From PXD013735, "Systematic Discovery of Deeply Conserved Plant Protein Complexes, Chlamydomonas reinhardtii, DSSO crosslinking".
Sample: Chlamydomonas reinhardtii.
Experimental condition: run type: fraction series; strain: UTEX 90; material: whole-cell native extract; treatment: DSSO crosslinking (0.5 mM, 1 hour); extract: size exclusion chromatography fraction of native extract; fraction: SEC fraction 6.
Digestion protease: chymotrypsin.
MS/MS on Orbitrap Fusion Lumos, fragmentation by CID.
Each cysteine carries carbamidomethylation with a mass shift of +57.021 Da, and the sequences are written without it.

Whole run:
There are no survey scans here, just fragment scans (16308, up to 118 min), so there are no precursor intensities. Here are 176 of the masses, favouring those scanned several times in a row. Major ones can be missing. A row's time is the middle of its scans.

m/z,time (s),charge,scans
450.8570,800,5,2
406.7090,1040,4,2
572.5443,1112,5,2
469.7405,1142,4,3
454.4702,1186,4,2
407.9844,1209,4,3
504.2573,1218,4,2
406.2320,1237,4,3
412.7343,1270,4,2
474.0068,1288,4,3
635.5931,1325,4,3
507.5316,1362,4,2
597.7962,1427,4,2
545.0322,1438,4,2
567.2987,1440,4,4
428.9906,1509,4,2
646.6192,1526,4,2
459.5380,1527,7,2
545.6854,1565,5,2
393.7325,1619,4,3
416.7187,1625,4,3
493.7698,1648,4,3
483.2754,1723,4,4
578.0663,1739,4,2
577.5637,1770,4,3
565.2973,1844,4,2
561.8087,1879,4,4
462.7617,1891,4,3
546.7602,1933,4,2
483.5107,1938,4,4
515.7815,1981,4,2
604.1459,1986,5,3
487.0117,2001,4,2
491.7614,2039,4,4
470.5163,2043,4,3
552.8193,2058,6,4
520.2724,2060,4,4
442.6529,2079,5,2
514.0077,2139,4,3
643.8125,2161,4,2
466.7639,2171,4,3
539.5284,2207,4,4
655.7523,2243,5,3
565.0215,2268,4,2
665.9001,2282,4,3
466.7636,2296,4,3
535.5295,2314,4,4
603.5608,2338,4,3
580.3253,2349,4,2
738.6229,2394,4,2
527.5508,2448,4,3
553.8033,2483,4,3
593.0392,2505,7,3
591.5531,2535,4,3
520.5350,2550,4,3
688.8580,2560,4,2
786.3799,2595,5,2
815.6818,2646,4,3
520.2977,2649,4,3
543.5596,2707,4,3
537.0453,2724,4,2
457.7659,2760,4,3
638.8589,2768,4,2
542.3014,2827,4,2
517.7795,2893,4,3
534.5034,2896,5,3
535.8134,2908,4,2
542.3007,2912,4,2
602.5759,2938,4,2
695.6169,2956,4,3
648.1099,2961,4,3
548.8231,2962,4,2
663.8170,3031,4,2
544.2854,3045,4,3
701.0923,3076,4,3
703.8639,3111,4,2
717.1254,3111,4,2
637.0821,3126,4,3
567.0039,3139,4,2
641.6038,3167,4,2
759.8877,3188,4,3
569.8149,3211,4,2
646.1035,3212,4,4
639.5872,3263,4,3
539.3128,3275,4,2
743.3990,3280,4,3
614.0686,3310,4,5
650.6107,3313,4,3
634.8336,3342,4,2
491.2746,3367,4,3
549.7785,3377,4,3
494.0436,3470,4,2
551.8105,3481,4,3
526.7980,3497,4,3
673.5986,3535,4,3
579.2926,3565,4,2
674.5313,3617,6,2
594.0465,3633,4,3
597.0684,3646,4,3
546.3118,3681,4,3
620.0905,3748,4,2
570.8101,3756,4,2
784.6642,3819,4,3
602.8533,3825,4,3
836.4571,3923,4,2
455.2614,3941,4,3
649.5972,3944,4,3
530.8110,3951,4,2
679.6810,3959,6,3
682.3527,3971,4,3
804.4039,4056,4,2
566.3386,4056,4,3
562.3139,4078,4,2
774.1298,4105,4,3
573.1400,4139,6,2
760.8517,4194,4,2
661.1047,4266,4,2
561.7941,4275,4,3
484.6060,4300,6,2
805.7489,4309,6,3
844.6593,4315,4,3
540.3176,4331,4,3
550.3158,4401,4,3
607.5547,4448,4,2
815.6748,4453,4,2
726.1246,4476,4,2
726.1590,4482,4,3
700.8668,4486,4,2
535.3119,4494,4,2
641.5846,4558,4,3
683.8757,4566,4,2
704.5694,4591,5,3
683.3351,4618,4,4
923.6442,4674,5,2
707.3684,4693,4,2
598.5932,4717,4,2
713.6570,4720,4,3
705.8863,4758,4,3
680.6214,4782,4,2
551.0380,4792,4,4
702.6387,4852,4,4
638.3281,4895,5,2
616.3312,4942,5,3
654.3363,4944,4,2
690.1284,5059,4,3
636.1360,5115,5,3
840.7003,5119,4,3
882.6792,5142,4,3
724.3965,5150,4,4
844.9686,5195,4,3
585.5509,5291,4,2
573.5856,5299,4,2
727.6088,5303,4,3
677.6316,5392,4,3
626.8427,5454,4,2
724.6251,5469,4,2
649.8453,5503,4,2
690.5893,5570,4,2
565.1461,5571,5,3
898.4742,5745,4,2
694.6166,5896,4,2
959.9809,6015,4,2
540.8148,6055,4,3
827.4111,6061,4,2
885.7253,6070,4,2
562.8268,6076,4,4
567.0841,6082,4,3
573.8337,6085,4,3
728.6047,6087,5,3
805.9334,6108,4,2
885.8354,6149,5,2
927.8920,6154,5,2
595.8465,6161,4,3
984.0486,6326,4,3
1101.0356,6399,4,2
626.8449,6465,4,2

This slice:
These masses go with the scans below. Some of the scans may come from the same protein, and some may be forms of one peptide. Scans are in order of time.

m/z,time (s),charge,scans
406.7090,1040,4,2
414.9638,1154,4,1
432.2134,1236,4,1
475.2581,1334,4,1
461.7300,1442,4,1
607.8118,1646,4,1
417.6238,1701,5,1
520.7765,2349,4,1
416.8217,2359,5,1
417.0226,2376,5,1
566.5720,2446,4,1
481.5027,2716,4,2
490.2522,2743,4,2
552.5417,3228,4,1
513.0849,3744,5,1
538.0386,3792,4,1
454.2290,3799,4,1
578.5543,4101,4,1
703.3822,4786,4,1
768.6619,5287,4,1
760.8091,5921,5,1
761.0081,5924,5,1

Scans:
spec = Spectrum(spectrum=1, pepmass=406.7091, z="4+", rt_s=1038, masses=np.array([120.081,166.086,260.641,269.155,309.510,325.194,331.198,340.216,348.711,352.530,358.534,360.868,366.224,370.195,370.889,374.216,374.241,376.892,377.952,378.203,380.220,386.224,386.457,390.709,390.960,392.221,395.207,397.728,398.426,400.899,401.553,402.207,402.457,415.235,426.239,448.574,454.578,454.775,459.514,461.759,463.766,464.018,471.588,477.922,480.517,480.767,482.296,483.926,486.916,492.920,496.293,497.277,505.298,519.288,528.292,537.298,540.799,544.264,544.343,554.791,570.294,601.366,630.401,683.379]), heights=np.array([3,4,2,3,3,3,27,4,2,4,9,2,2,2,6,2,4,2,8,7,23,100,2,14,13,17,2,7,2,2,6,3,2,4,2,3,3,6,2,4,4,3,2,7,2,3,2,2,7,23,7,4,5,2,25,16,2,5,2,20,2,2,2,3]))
Peaks accounted for: {"120.081": "immonium F", "166.086": "y1", "260.641": "y4-NH3^2", "269.155": "y4^2", "377.952": "y13^4", "378.203": "y13^4+i", "390.709": "precursor-CH4SO^4", "390.960": "precursor-CH4SO^4+i", "402.207": "precursor-H2O^4", "402.457": "precursor-H2O^4+i", "448.574": "b12^3", "486.916": "b13^3", "519.288": "y4-H2O", "537.298": "y4", "544.264": "b10^2"}
Rank 1: DARGSKLM[Oxidation]PDKKDF - 60%
From: Photosystem I P700 chlorophyll a apoprotein A2 (psaB, P09144), if the peptide is right

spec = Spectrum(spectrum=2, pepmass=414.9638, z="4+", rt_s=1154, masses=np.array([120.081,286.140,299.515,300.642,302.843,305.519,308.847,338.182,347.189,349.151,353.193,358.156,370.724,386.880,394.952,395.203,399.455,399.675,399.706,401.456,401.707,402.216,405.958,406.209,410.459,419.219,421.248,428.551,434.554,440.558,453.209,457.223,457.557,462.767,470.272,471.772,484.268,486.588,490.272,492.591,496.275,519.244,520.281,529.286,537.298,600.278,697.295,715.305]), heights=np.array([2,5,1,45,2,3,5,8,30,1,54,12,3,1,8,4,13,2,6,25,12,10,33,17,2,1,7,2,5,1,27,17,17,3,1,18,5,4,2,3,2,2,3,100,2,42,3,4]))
Peaks accounted for: {"120.081": "immonium F", "300.642": "y4^2", "338.182": "y2", "349.151": "y5-H2O^2", "353.193": "b11^3", "358.156": "y5^2", "370.724": "b8^2", "399.675": "y6-H2O^2", "402.216": "b12^3", "410.459": "precursor-H2O^4", "421.248": "b9^2", "440.558": "b13^3", "453.209": "y3", "462.767": "b10-H2O^2", "470.272": "b5", "471.772": "b10^2", "492.591": "b14^3", "520.281": "b11-H2O^2", "529.286": "b11^2", "600.278": "y4", "697.295": "y5-H2O", "715.305": "y5"}
Rank 1: AKQAAKAATTDFDRY - 99%
From: Large ribosomal subunit protein eL14 domain-containing protein (CHLRE_17g701200v5, A8IQE3)

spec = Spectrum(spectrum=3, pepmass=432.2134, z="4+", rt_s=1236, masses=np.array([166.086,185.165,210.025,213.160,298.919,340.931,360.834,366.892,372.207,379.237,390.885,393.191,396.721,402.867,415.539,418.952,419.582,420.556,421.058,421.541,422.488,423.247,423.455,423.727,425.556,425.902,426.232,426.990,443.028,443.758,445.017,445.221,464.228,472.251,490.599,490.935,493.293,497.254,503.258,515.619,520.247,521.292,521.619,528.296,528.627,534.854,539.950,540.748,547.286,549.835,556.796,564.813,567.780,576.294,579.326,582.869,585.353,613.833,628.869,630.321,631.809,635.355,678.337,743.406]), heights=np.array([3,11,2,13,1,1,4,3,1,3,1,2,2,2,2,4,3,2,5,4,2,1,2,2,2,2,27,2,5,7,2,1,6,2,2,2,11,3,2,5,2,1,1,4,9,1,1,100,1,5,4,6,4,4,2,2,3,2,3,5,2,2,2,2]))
Peaks accounted for: {"393.191": "y3", "402.867": "y10^3", "421.541": "b10^3", "445.221": "b11^3", "464.228": "y4", "497.254": "b12^3", "503.258": "b8^2", "520.247": "b4", "567.780": "b9^2", "631.809": "b10^2"}
Rank 1: RFTDTRLDEQARAM[Oxidation] - 85%
From: Elongation factor Tu, chloroplastic (CHLRE_17g737250v5, A8JCA8)

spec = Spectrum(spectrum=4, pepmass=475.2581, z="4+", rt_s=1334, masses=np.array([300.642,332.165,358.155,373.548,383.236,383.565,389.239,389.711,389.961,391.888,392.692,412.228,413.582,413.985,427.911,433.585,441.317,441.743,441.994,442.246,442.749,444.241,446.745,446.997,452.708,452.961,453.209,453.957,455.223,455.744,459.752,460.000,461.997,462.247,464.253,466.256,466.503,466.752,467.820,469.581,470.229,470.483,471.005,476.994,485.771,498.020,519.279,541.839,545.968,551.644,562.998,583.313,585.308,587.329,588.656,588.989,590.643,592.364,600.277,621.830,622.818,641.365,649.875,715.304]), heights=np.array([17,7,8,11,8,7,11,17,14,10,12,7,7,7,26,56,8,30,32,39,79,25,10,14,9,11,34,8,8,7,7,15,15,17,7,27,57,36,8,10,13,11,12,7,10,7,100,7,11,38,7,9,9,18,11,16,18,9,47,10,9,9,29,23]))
Compared with scan 2, this peptide measures about 241.18 Da heavier. Shared peaks include scan 2's y3, y4, y4^2, y5 and y5^2. Moved by the same mass, divided by the ion's charge: scan 2's b9^2 to 541.839 (b11^2 here), b10^2 to 592.364 (b12^2 here), b11^2 to 649.875 (b13^2 here), b11^3 to 433.585 (b13^3 here).
Peaks accounted for: {"300.642": "y4^2", "358.155": "y5^2", "433.585": "b13^3", "441.317": "b4", "453.209": "y3", "471.005": "precursor-NH3^4", "541.839": "b11^2", "590.643": "y16^3", "592.364": "b12^2", "600.277": "y4", "641.365": "b13-NH3^2", "649.875": "b13^2", "715.304": "y5"}
Rank 1: KLAKQAAKAATTDFDRY - 90%
From: Large ribosomal subunit protein eL14 domain-containing protein (CHLRE_17g701200v5, A8IQE3)

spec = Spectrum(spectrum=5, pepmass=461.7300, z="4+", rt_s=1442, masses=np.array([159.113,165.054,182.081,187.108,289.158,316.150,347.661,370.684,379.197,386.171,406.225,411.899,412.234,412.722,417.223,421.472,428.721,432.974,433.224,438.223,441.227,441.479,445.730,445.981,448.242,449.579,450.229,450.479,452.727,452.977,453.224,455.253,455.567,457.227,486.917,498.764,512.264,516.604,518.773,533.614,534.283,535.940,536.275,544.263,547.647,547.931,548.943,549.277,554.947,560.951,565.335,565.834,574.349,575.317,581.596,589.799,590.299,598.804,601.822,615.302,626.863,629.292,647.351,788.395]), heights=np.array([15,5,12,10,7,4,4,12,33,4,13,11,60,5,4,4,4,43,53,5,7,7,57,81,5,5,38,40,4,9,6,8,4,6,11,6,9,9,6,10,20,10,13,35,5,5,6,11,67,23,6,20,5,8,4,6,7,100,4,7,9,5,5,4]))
Peaks accounted for: {"182.081": "y1", "370.684": "y6-NH3^2", "379.197": "y6^2", "386.171": "y3", "432.974": "y15^4", "433.224": "y15^4+i", "438.223": "b8^2", "445.730": "precursor-CH4SO^4", "445.981": "precursor-CH4SO^4+i", "457.227": "precursor-H2O^4", "486.917": "b13^3", "535.940": "b14^3", "536.275": "b14^3+i", "544.263": "b10^2", "554.947": "b15^3", "615.302": "y10^2", "629.292": "y5"}
Rank 1: DARGSKLM[Oxidation]PDKKDFGY - 99%
From: Photosystem I P700 chlorophyll a apoprotein A2 (psaB, P09144)

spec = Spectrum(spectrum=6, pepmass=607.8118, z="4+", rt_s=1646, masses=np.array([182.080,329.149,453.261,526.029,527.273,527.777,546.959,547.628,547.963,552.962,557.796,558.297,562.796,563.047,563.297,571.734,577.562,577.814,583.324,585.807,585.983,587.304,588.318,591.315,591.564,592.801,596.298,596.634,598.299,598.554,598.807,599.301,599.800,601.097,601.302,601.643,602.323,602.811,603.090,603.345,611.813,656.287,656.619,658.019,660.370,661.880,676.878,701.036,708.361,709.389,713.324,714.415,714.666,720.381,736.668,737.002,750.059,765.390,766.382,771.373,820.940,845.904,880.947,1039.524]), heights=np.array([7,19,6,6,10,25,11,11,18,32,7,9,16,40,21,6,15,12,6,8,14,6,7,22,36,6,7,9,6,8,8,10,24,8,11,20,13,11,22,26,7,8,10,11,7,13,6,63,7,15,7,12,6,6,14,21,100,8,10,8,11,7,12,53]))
Peaks accounted for: nothing assigned
Rank 1: unassigned

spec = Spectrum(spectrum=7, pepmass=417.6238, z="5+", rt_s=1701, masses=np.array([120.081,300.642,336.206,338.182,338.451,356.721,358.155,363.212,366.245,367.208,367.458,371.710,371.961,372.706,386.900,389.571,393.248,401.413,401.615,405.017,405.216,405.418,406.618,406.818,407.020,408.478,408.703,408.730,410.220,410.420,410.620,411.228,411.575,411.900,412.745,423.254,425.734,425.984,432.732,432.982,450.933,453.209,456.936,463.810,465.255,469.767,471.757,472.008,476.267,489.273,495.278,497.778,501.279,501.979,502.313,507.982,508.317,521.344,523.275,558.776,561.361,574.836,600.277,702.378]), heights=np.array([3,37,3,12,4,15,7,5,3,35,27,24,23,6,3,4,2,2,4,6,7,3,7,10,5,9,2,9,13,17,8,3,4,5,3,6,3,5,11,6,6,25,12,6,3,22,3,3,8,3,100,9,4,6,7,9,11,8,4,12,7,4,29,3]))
Peaks accounted for: {"120.081": "immonium F", "300.642": "y4^2", "338.182": "y2", "358.155": "y5^2", "389.571": "b12^3", "423.254": "b13^3", "453.209": "y3", "456.936": "b14^3", "495.278": "b15^3", "600.277": "y4"}
Rank 1: GQKLAKQAAKAATTDFDRY picked at isotope +1 - 80%
From: Large ribosomal subunit protein eL14 domain-containing protein (CHLRE_17g701200v5, A8IQE3), if the peptide is right

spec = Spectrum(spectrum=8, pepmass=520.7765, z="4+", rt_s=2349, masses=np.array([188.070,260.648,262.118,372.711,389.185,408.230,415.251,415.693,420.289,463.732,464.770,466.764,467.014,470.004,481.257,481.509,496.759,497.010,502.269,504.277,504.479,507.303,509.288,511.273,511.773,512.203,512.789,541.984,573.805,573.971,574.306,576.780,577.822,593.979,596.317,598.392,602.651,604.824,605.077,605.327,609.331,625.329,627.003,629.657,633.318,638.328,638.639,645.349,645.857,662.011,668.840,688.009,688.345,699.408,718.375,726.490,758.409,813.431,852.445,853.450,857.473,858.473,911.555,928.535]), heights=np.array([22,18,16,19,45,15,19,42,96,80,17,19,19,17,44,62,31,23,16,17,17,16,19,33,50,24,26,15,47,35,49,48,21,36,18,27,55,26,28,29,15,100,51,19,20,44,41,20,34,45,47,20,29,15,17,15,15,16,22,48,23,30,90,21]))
Peaks accounted for: {"262.118": "y2", "372.711": "b7^2", "408.230": "b8^2", "463.732": "y8^2", "464.770": "b9^2", "481.257": "y17^4", "481.509": "y17^4+i", "573.971": "b16^3", "574.306": "b16^3+i", "576.780": "y10^2", "577.822": "b11^2", "633.318": "y11^2", "645.349": "b6", "668.840": "y12^2", "718.375": "y13^2", "928.535": "b9"}
Rank 1: TGHLVHVAIPESRGQHVGW - 90%
From: Photosystem I P700 chlorophyll a apoprotein A2 (psaB, P09144)

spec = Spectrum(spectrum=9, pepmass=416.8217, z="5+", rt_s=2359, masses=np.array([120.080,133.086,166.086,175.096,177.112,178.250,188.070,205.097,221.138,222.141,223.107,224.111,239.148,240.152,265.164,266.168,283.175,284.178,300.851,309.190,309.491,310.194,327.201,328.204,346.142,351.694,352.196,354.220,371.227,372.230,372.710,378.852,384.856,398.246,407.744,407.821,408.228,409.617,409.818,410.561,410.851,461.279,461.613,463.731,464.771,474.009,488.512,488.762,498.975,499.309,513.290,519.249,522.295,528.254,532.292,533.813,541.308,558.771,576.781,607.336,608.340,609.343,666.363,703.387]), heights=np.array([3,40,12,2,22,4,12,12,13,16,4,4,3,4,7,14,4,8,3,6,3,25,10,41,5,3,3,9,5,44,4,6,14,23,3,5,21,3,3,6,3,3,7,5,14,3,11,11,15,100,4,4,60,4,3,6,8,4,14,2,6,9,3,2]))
The same neutral mass as scan 8, at another charge and at about the same time. Shared peaks include that scan's b7^2, b8^2, b9^2, y8^2 and y10^2.
Peaks accounted for: {"205.097": "y1", "309.491": "y8^3", "372.710": "b7^2", "384.856": "y10^3", "408.228": "b8^2", "463.731": "y8^2", "464.771": "b9^2", "519.249": "y9-H2O^2", "528.254": "y9^2", "576.781": "y10^2"}
Rank 1: TGHLVHVAIPESRGQHVGW - 90%
From: Photosystem I P700 chlorophyll a apoprotein A2 (psaB, P09144)

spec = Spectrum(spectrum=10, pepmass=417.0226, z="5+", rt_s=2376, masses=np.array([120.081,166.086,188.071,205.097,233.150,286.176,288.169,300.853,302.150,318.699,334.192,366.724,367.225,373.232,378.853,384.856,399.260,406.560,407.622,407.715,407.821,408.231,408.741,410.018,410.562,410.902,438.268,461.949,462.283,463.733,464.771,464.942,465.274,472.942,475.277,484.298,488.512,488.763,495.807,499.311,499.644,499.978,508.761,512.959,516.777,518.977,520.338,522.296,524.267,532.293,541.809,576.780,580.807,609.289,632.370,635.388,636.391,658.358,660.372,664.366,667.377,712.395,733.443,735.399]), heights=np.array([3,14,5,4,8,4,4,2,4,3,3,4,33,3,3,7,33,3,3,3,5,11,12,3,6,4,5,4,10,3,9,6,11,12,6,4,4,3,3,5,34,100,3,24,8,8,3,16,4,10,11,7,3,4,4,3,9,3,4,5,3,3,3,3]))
Peaks accounted for: {"205.097": "y1", "384.856": "y10^3", "408.231": "b8^2", "463.733": "y8^2", "464.771": "b9^2", "465.274": "b9^2+i", "576.780": "y10^2"}
Rank 1: TGHLVHVAIPESRGQHVGW picked at isotope +1 - 55%
From: Photosystem I P700 chlorophyll a apoprotein A2 (psaB, P09144), if the peptide is right

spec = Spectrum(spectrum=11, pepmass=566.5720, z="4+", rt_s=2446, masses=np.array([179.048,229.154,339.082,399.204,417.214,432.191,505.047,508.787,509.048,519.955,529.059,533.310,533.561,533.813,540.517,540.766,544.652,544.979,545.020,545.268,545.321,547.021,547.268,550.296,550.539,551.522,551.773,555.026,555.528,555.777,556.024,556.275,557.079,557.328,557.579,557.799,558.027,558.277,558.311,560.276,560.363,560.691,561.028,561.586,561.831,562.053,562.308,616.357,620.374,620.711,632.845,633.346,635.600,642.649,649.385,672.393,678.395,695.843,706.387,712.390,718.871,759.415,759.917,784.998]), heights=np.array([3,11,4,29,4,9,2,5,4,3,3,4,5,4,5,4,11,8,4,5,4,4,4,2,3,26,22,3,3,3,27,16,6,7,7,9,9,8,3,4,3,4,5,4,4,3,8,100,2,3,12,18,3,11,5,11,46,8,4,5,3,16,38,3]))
Peaks accounted for: nothing assigned
Rank 1: not identified

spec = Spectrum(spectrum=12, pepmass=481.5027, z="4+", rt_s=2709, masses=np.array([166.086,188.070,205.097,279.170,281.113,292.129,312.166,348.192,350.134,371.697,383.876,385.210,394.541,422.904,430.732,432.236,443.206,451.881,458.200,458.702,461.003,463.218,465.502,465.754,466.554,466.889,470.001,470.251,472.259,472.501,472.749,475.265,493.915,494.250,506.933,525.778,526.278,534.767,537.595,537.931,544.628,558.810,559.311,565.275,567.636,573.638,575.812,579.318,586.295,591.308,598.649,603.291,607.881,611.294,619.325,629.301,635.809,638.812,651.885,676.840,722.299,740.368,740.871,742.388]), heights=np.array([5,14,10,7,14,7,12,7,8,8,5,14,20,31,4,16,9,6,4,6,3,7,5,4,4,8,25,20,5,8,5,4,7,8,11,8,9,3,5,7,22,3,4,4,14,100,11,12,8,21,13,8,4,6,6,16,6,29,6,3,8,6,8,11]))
Peaks accounted for: {"205.097": "y1", "292.129": "y2", "371.697": "y6^2", "394.541": "b10^3", "432.236": "b11^3", "465.502": "precursor-CH4SO^4", "465.754": "precursor-CH4SO^4+i", "470.251": "b4-H2O", "506.933": "b13^3", "534.767": "b9^2", "544.628": "b14^3", "573.638": "b15^3", "591.308": "b10^2", "603.291": "b5", "611.294": "y5-H2O", "629.301": "y5", "742.388": "y6"}
Rank 1: ARM[Oxidation]LDHKEALISHLSW - 90%
From: Photosystem I P700 chlorophyll a apoprotein A2 (psaB, P09144)

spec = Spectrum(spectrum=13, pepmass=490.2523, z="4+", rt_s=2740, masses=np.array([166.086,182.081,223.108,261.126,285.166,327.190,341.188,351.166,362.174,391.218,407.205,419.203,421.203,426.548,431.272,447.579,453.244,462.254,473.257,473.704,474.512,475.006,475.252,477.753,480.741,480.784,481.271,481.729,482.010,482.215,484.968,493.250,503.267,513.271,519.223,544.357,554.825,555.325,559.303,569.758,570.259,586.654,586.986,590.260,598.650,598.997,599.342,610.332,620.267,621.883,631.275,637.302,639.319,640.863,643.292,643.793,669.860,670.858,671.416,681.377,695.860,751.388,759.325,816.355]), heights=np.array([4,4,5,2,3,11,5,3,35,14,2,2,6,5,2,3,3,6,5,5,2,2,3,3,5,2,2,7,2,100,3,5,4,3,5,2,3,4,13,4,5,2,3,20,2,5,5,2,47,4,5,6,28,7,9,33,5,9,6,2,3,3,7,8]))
Peaks accounted for: {"166.086": "y1", "285.166": "b3", "341.188": "b7^2", "421.203": "b8^2", "426.548": "y10^3", "559.303": "y9^2", "639.319": "y10^2", "695.860": "y11^2"}
Rank 1: GAREGPLCDEPIRNVKF - 90%
From: Elongation factor Tu, chloroplastic (CHLRE_17g737250v5, A8JCA8)

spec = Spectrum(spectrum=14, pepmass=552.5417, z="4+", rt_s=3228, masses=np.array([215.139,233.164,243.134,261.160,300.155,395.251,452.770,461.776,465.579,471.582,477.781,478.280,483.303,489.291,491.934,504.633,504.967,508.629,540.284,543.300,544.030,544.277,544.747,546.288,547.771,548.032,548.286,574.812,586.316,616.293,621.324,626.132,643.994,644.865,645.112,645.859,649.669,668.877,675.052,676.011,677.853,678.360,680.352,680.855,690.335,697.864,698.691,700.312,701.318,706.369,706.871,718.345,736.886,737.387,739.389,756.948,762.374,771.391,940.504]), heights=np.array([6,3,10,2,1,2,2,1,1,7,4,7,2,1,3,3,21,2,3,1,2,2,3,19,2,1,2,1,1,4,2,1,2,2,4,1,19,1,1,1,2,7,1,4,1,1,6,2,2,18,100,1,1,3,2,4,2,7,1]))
Peaks accounted for: {"233.164": "a2", "261.160": "b2", "548.286": "precursor-NH3^4", "616.293": "y10^2", "649.669": "y17^3", "698.691": "y18^3", "718.345": "y12^2"}
Rank 1: LFIKGVNGFNEEAERQDKL - 60%
From: Uncharacterized protein (CHLRE_16g679300v5, A0A2K3CV64), if the peptide is right

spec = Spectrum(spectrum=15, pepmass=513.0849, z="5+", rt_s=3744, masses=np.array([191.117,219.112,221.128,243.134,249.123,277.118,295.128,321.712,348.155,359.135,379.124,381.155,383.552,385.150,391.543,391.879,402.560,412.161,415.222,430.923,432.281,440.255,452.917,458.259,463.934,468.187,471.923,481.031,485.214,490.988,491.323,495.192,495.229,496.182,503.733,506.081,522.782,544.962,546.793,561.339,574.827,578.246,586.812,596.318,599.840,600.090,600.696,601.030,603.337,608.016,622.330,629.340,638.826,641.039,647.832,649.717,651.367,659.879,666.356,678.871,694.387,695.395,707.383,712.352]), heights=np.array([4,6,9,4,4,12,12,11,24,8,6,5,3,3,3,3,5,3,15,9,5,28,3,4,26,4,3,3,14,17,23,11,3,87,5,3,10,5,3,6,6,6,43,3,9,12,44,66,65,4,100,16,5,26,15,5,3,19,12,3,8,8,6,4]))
Peaks accounted for: {"383.552": "b10^3", "391.543": "y9^3", "391.879": "y9^3+i", "402.560": "b11^3", "415.222": "y10^3", "440.255": "b12^3", "452.917": "y11^3", "463.934": "b13^3", "471.923": "y12^3", "522.782": "y8^2", "544.962": "b15^3", "561.339": "b5", "574.827": "b10^2", "586.812": "y9^2", "603.337": "b11^2", "622.330": "y10^2", "651.367": "b12-NH3^2", "659.879": "b12^2", "678.871": "y11^2", "695.395": "b13^2", "707.383": "y12^2"}
Rank 1: ATKLFPKFSQGLAQDPTTRRIW - 90%
From: Photosystem I P700 chlorophyll a apoprotein A2 (psaB, P09144)

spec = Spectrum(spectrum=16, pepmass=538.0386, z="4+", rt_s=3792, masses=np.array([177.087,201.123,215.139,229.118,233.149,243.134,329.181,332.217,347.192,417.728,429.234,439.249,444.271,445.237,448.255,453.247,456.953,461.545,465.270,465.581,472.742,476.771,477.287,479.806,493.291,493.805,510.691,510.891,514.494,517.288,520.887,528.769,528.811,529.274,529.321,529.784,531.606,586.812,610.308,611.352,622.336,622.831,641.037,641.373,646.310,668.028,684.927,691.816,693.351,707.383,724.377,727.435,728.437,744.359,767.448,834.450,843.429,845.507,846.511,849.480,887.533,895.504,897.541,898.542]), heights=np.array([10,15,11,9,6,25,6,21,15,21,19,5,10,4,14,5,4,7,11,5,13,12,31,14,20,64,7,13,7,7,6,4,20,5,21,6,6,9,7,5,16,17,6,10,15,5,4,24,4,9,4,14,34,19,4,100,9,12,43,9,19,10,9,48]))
Peaks accounted for: {"453.247": "b8^2", "465.270": "y7^2", "586.812": "y9^2", "610.308": "b11^2", "622.336": "y10^2", "707.383": "y12^2"}
Rank 1: FPKFSQGLAQDPTTRRIW picked at isotope +1 - 60%
From: Photosystem I P700 chlorophyll a apoprotein A2 (psaB, P09144), if the peptide is right

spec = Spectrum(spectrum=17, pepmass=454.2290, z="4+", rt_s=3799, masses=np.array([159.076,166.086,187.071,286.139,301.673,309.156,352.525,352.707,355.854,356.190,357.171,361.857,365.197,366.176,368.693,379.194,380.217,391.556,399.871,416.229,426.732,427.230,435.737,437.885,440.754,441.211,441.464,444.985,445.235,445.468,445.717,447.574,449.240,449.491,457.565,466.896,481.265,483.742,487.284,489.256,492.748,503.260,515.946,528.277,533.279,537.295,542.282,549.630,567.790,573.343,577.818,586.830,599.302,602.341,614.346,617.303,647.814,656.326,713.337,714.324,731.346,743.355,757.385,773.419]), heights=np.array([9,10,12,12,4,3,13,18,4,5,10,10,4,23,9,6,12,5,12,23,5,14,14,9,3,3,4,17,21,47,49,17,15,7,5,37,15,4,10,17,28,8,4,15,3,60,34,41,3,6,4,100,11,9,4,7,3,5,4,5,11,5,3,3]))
Peaks accounted for: {"166.086": "y1", "309.156": "y5^2", "357.171": "y6-H2O^2", "361.857": "b11^3", "366.176": "y6^2", "399.871": "b12^3", "416.229": "y3", "437.885": "b13^3", "466.896": "b14^3", "483.742": "b10-H2O^2", "492.748": "b10^2", "503.260": "y4", "533.279": "b11-H2O^2", "542.282": "b11^2", "599.302": "b12^2", "617.303": "y5", "647.814": "b13-NH3^2", "656.326": "b13^2", "713.337": "y6-H2O", "714.324": "y6-NH3", "731.346": "y6"}
Rank 1: GAGHKGLFDTVNNSLHF - 90%
From: Photosystem I P700 chlorophyll a apoprotein A2 (psaB, P09144)

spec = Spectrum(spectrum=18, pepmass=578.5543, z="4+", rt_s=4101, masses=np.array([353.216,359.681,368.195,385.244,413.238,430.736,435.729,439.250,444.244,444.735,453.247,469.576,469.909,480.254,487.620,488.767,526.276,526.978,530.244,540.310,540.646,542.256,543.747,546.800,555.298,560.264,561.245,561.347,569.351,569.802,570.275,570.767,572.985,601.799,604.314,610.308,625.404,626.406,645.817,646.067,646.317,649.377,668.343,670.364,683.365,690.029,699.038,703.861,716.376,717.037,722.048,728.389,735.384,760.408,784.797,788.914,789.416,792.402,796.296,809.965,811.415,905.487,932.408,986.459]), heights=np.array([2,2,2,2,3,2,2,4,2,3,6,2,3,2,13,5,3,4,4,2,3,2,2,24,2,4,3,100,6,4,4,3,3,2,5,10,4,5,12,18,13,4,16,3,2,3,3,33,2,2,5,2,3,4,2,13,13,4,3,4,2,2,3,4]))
Peaks accounted for: {"359.681": "b6-NH3^2", "368.195": "b6^2", "444.244": "b8-H2O^2", "444.735": "b8-NH3^2", "453.247": "b8^2", "469.576": "y11^3", "469.909": "y11^3+i", "480.254": "b9-NH3^2", "488.767": "b9^2", "526.276": "y13^3", "546.800": "y8^2", "601.799": "b11-NH3^2", "604.314": "y9^2", "610.308": "b11^2", "668.343": "y10^2", "703.861": "y11^2", "722.048": "y18^3", "735.384": "b6", "760.408": "y12^2", "788.914": "y13^2", "789.416": "y13^2+i", "792.402": "b7", "905.487": "b8"}
Rank 1: FPKFSQGLAQDPTTRRIWY - 90%
From: Photosystem I P700 chlorophyll a apoprotein A2 (psaB, P09144)

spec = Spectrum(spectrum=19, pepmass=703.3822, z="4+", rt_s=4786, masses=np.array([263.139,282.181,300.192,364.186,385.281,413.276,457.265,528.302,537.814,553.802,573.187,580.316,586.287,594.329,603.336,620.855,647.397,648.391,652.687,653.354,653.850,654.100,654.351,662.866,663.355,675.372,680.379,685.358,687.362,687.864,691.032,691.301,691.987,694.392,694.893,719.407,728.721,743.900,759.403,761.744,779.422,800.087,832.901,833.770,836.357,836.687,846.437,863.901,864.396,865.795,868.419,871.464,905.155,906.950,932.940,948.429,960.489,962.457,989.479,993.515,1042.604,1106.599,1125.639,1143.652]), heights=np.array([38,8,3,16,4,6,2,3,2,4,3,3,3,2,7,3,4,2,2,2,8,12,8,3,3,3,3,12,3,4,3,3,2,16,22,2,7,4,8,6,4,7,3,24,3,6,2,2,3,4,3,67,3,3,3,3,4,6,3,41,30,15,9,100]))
Peaks accounted for: {"385.281": "a4", "413.276": "b4", "528.302": "b5", "580.316": "y9^2", "652.687": "y16^3", "653.850": "y22^4", "654.100": "y22^4+i", "654.351": "b12-NH3^2", "662.866": "b12^2", "687.362": "y11^2", "687.864": "y11^2+i", "691.032": "y17^3", "719.407": "b13^2", "728.721": "y18^3", "743.900": "y12^2", "761.744": "y19^3", "779.422": "y13^2", "800.087": "y20^3", "833.770": "y21^3", "871.464": "y22^3"}
Rank 1: VVITDVIDQNRALVDFPEQERRVV - 90%
From: Large ribosomal subunit protein eL14 domain-containing protein (CHLRE_17g701200v5, A8IQE3)

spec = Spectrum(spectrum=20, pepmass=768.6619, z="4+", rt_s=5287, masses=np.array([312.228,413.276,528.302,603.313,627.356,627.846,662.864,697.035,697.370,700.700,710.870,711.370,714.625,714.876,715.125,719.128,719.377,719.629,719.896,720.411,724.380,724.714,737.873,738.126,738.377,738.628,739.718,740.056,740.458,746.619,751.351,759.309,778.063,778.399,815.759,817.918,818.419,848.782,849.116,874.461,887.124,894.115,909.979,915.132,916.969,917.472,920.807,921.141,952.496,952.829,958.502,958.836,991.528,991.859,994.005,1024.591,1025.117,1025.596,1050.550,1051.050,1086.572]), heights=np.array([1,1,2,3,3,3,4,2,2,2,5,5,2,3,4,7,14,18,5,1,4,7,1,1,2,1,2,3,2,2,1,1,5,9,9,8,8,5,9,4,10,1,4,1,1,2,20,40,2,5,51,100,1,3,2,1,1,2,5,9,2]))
Relative to scan 19, the neutral mass is about 261.12 Da heavier. The peaks in common include scan 19's b4, b5 and b12^2. Shifted by that mass, divided by the ion's charge: scan 19's y9^2 to 710.870 (y11^2 here), y11^2 to 817.918 (y13^2 here), y12^2 to 874.461 (y14^2 here), y13^2 to 909.979 (y15^2 here), y16^3 to 739.718 (y18^3 here).
Peaks accounted for: {"312.228": "b3", "413.276": "b4", "528.302": "b5", "662.864": "b12^2", "697.035": "y17^3", "697.370": "y17^3+i", "710.870": "y11^2", "711.370": "y11^2+i", "719.128": "y24^4", "719.377": "y24^4+i", "719.629": "y24^4+2i", "739.718": "y18^3", "740.056": "y18^3+i", "740.458": "b7", "778.063": "y19^3", "778.399": "y19^3+i", "815.759": "y20^3", "817.918": "y13^2", "818.419": "y13^2+i", "848.782": "y21^3", "849.116": "y21^3+i", "874.461": "y14^2", "887.124": "y22^3", "909.979": "y15^2", "920.807": "y23^3", "921.141": "y23^3+i", "958.502": "y24^3", "958.836": "y24^3+i", "991.528": "y25^3", "991.859": "y25^3+i"}
Rank 1: VVITDVIDQNRALVDFPEQERRVVNF - 99%
From: Large ribosomal subunit protein eL14 domain-containing protein (CHLRE_17g701200v5, A8IQE3)

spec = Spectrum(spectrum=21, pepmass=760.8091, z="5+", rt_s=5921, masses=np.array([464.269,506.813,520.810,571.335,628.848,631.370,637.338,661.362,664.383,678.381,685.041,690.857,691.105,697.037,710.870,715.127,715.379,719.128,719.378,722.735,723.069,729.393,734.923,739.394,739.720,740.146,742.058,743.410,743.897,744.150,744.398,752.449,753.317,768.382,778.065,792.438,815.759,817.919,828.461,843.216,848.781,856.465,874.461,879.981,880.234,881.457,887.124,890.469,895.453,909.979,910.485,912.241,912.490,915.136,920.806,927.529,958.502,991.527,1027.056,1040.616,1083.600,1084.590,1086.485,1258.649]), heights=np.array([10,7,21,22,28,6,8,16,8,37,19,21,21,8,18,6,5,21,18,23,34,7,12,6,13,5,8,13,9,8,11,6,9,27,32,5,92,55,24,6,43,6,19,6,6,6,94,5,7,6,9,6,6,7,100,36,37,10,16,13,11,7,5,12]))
Against scan 20, the neutral mass is about 728.39 Da heavier. Shared peaks include that scan's y17^3, y18^3, y19^3, y20^3, y21^3, y22^3, y23^3 and y24^3. Shifted by that mass, divided by the ion's charge: scan 20's b3 to 1040.616 (b10 here), b12^2 to 1027.056 (b19^2 here).
Peaks accounted for: {"464.269": "b9^2", "520.810": "b10^2", "571.335": "b11^2", "628.848": "b12^2", "637.338": "y10^2", "661.362": "b18^3", "678.381": "b13^2", "685.041": "b19^3", "697.037": "y17^3", "710.870": "y11^2", "722.735": "b20^3", "723.069": "b20^3+i", "729.393": "b7", "734.923": "b14^2", "739.720": "y18^3", "768.382": "y12^2", "778.065": "y19^3", "792.438": "b15^2", "815.759": "y20^3", "817.919": "y13^2", "828.461": "b8", "848.781": "y21^3", "856.465": "b16^2", "874.461": "y14^2", "887.124": "y22^3", "909.979": "y15^2", "910.485": "y15^2+i", "920.806": "y23^3", "927.529": "b9", "958.502": "y24^3", "1027.056": "b19^2", "1040.616": "b10", "1083.600": "b20^2"}
Rank 1: GPEFGKLVVITDVIDQNRALVDFPEQERRVVNF - 99%
From: Large ribosomal subunit protein eL14 domain-containing protein (CHLRE_17g701200v5, A8IQE3)

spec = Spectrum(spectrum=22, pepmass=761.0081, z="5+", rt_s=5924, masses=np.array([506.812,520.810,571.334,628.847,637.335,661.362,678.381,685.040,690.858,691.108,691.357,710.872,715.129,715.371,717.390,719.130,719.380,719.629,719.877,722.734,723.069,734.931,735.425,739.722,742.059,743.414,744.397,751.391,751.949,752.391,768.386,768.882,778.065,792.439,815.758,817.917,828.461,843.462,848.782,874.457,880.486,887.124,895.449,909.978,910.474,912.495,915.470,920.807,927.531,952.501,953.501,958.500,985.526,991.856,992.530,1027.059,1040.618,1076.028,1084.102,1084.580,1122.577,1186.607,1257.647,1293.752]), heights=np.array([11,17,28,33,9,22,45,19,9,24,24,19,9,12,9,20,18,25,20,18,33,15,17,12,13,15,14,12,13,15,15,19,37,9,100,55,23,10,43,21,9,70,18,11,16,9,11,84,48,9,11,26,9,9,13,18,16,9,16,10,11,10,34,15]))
Peaks accounted for: {"520.810": "b10^2", "571.334": "b11^2", "628.847": "b12^2", "637.335": "y10^2", "661.362": "b18^3", "678.381": "b13^2", "685.040": "b19^3", "710.872": "y11^2", "722.734": "b20^3", "723.069": "b20^3+i", "734.931": "b14^2", "739.722": "y18^3", "768.386": "y12^2", "768.882": "y12^2+i", "778.065": "y19^3", "792.439": "b15^2", "815.758": "y20^3", "817.917": "y13^2", "828.461": "b8", "848.782": "y21^3", "874.457": "y14^2", "887.124": "y22^3", "909.978": "y15^2", "910.474": "y15^2+i", "920.807": "y23^3", "927.531": "b9", "958.500": "y24^3", "1027.059": "b19^2", "1040.618": "b10"}
Rank 1: GPEFGKLVVITDVIDQNRALVDFPEQERRVVNF picked at isotope +1 - 90%
From: Large ribosomal subunit protein eL14 domain-containing protein (CHLRE_17g701200v5, A8IQE3)

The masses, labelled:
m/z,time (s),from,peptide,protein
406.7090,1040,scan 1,DARGSKLM[Oxidation]PDKKDF (uncertain),"psaB, if the peptide is right"
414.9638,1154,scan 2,AKQAAKAATTDFDRY,Large ribosomal subunit protein eL14 domain-containing protein (A8IQE3)
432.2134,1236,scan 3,RFTDTRLDEQARAM[Oxidation],"Elongation factor Tu, chloroplastic (A8JCA8)"
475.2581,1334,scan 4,KLAKQAAKAATTDFDRY,Large ribosomal subunit protein eL14 domain-containing protein (A8IQE3)
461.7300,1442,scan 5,DARGSKLM[Oxidation]PDKKDFGY,psaB
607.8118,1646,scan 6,unassigned,-
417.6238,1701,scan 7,GQKLAKQAAKAATTDFDRY picked at isotope +1 (uncertain),"Large ribosomal subunit protein eL14 domain-containing protein (A8IQE3), if the peptide is right"
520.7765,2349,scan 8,TGHLVHVAIPESRGQHVGW,psaB
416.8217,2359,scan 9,TGHLVHVAIPESRGQHVGW,psaB
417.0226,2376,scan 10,TGHLVHVAIPESRGQHVGW picked at isotope +1 (uncertain),"psaB, if the peptide is right"
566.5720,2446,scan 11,unassigned,-
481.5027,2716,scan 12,ARM[Oxidation]LDHKEALISHLSW,psaB
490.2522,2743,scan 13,GAREGPLCDEPIRNVKF,"Elongation factor Tu, chloroplastic (A8JCA8)"
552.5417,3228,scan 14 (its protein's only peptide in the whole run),LFIKGVNGFNEEAERQDKL (uncertain),"Uncharacterized protein (A0A2K3CV64), if the peptide is right (rests on one peptide)"
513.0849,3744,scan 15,ATKLFPKFSQGLAQDPTTRRIW,psaB
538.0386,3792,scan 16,FPKFSQGLAQDPTTRRIW picked at isotope +1 (uncertain),"psaB, if the peptide is right"
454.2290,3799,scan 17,GAGHKGLFDTVNNSLHF,psaB
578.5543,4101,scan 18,FPKFSQGLAQDPTTRRIWY,psaB
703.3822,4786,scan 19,VVITDVIDQNRALVDFPEQERRVV,Large ribosomal subunit protein eL14 domain-containing protein (A8IQE3)
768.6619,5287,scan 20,VVITDVIDQNRALVDFPEQERRVVNF,Large ribosomal subunit protein eL14 domain-containing protein (A8IQE3)
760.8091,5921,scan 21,GPEFGKLVVITDVIDQNRALVDFPEQERRVVNF,Large ribosomal subunit protein eL14 domain-containing protein (A8IQE3)
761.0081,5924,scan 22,GPEFGKLVVITDVIDQNRALVDFPEQERRVVNF picked at isotope +1,Large ribosomal subunit protein eL14 domain-containing protein (A8IQE3)

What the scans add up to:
- Scans 2, 4, 19, 20, 21 and 22: 5 peptides of Large ribosomal subunit protein eL14 domain-containing protein (CHLRE_17g701200v5, A8IQE3). These scans cover residues 18-50 and 92-108 of its 137 residues. Scan 7 may belong here too.
- Scans 3 and 13: 2 peptides of Elongation factor Tu, chloroplastic (CHLRE_17g737250v5, A8JCA8). These scans cover residues 179-192 and 790-806 of its 989 residues.
- Scans 5, 8, 9, 12, 15, 17 and 18: 6 peptides of Photosystem I P700 chlorophyll a apoprotein A2 (psaB, P09144). These scans cover residues 2-24, 192-210, 317-333, 410-425 and 541-556 of its 735 residues. Scans 1, 10 and 16 may belong here too.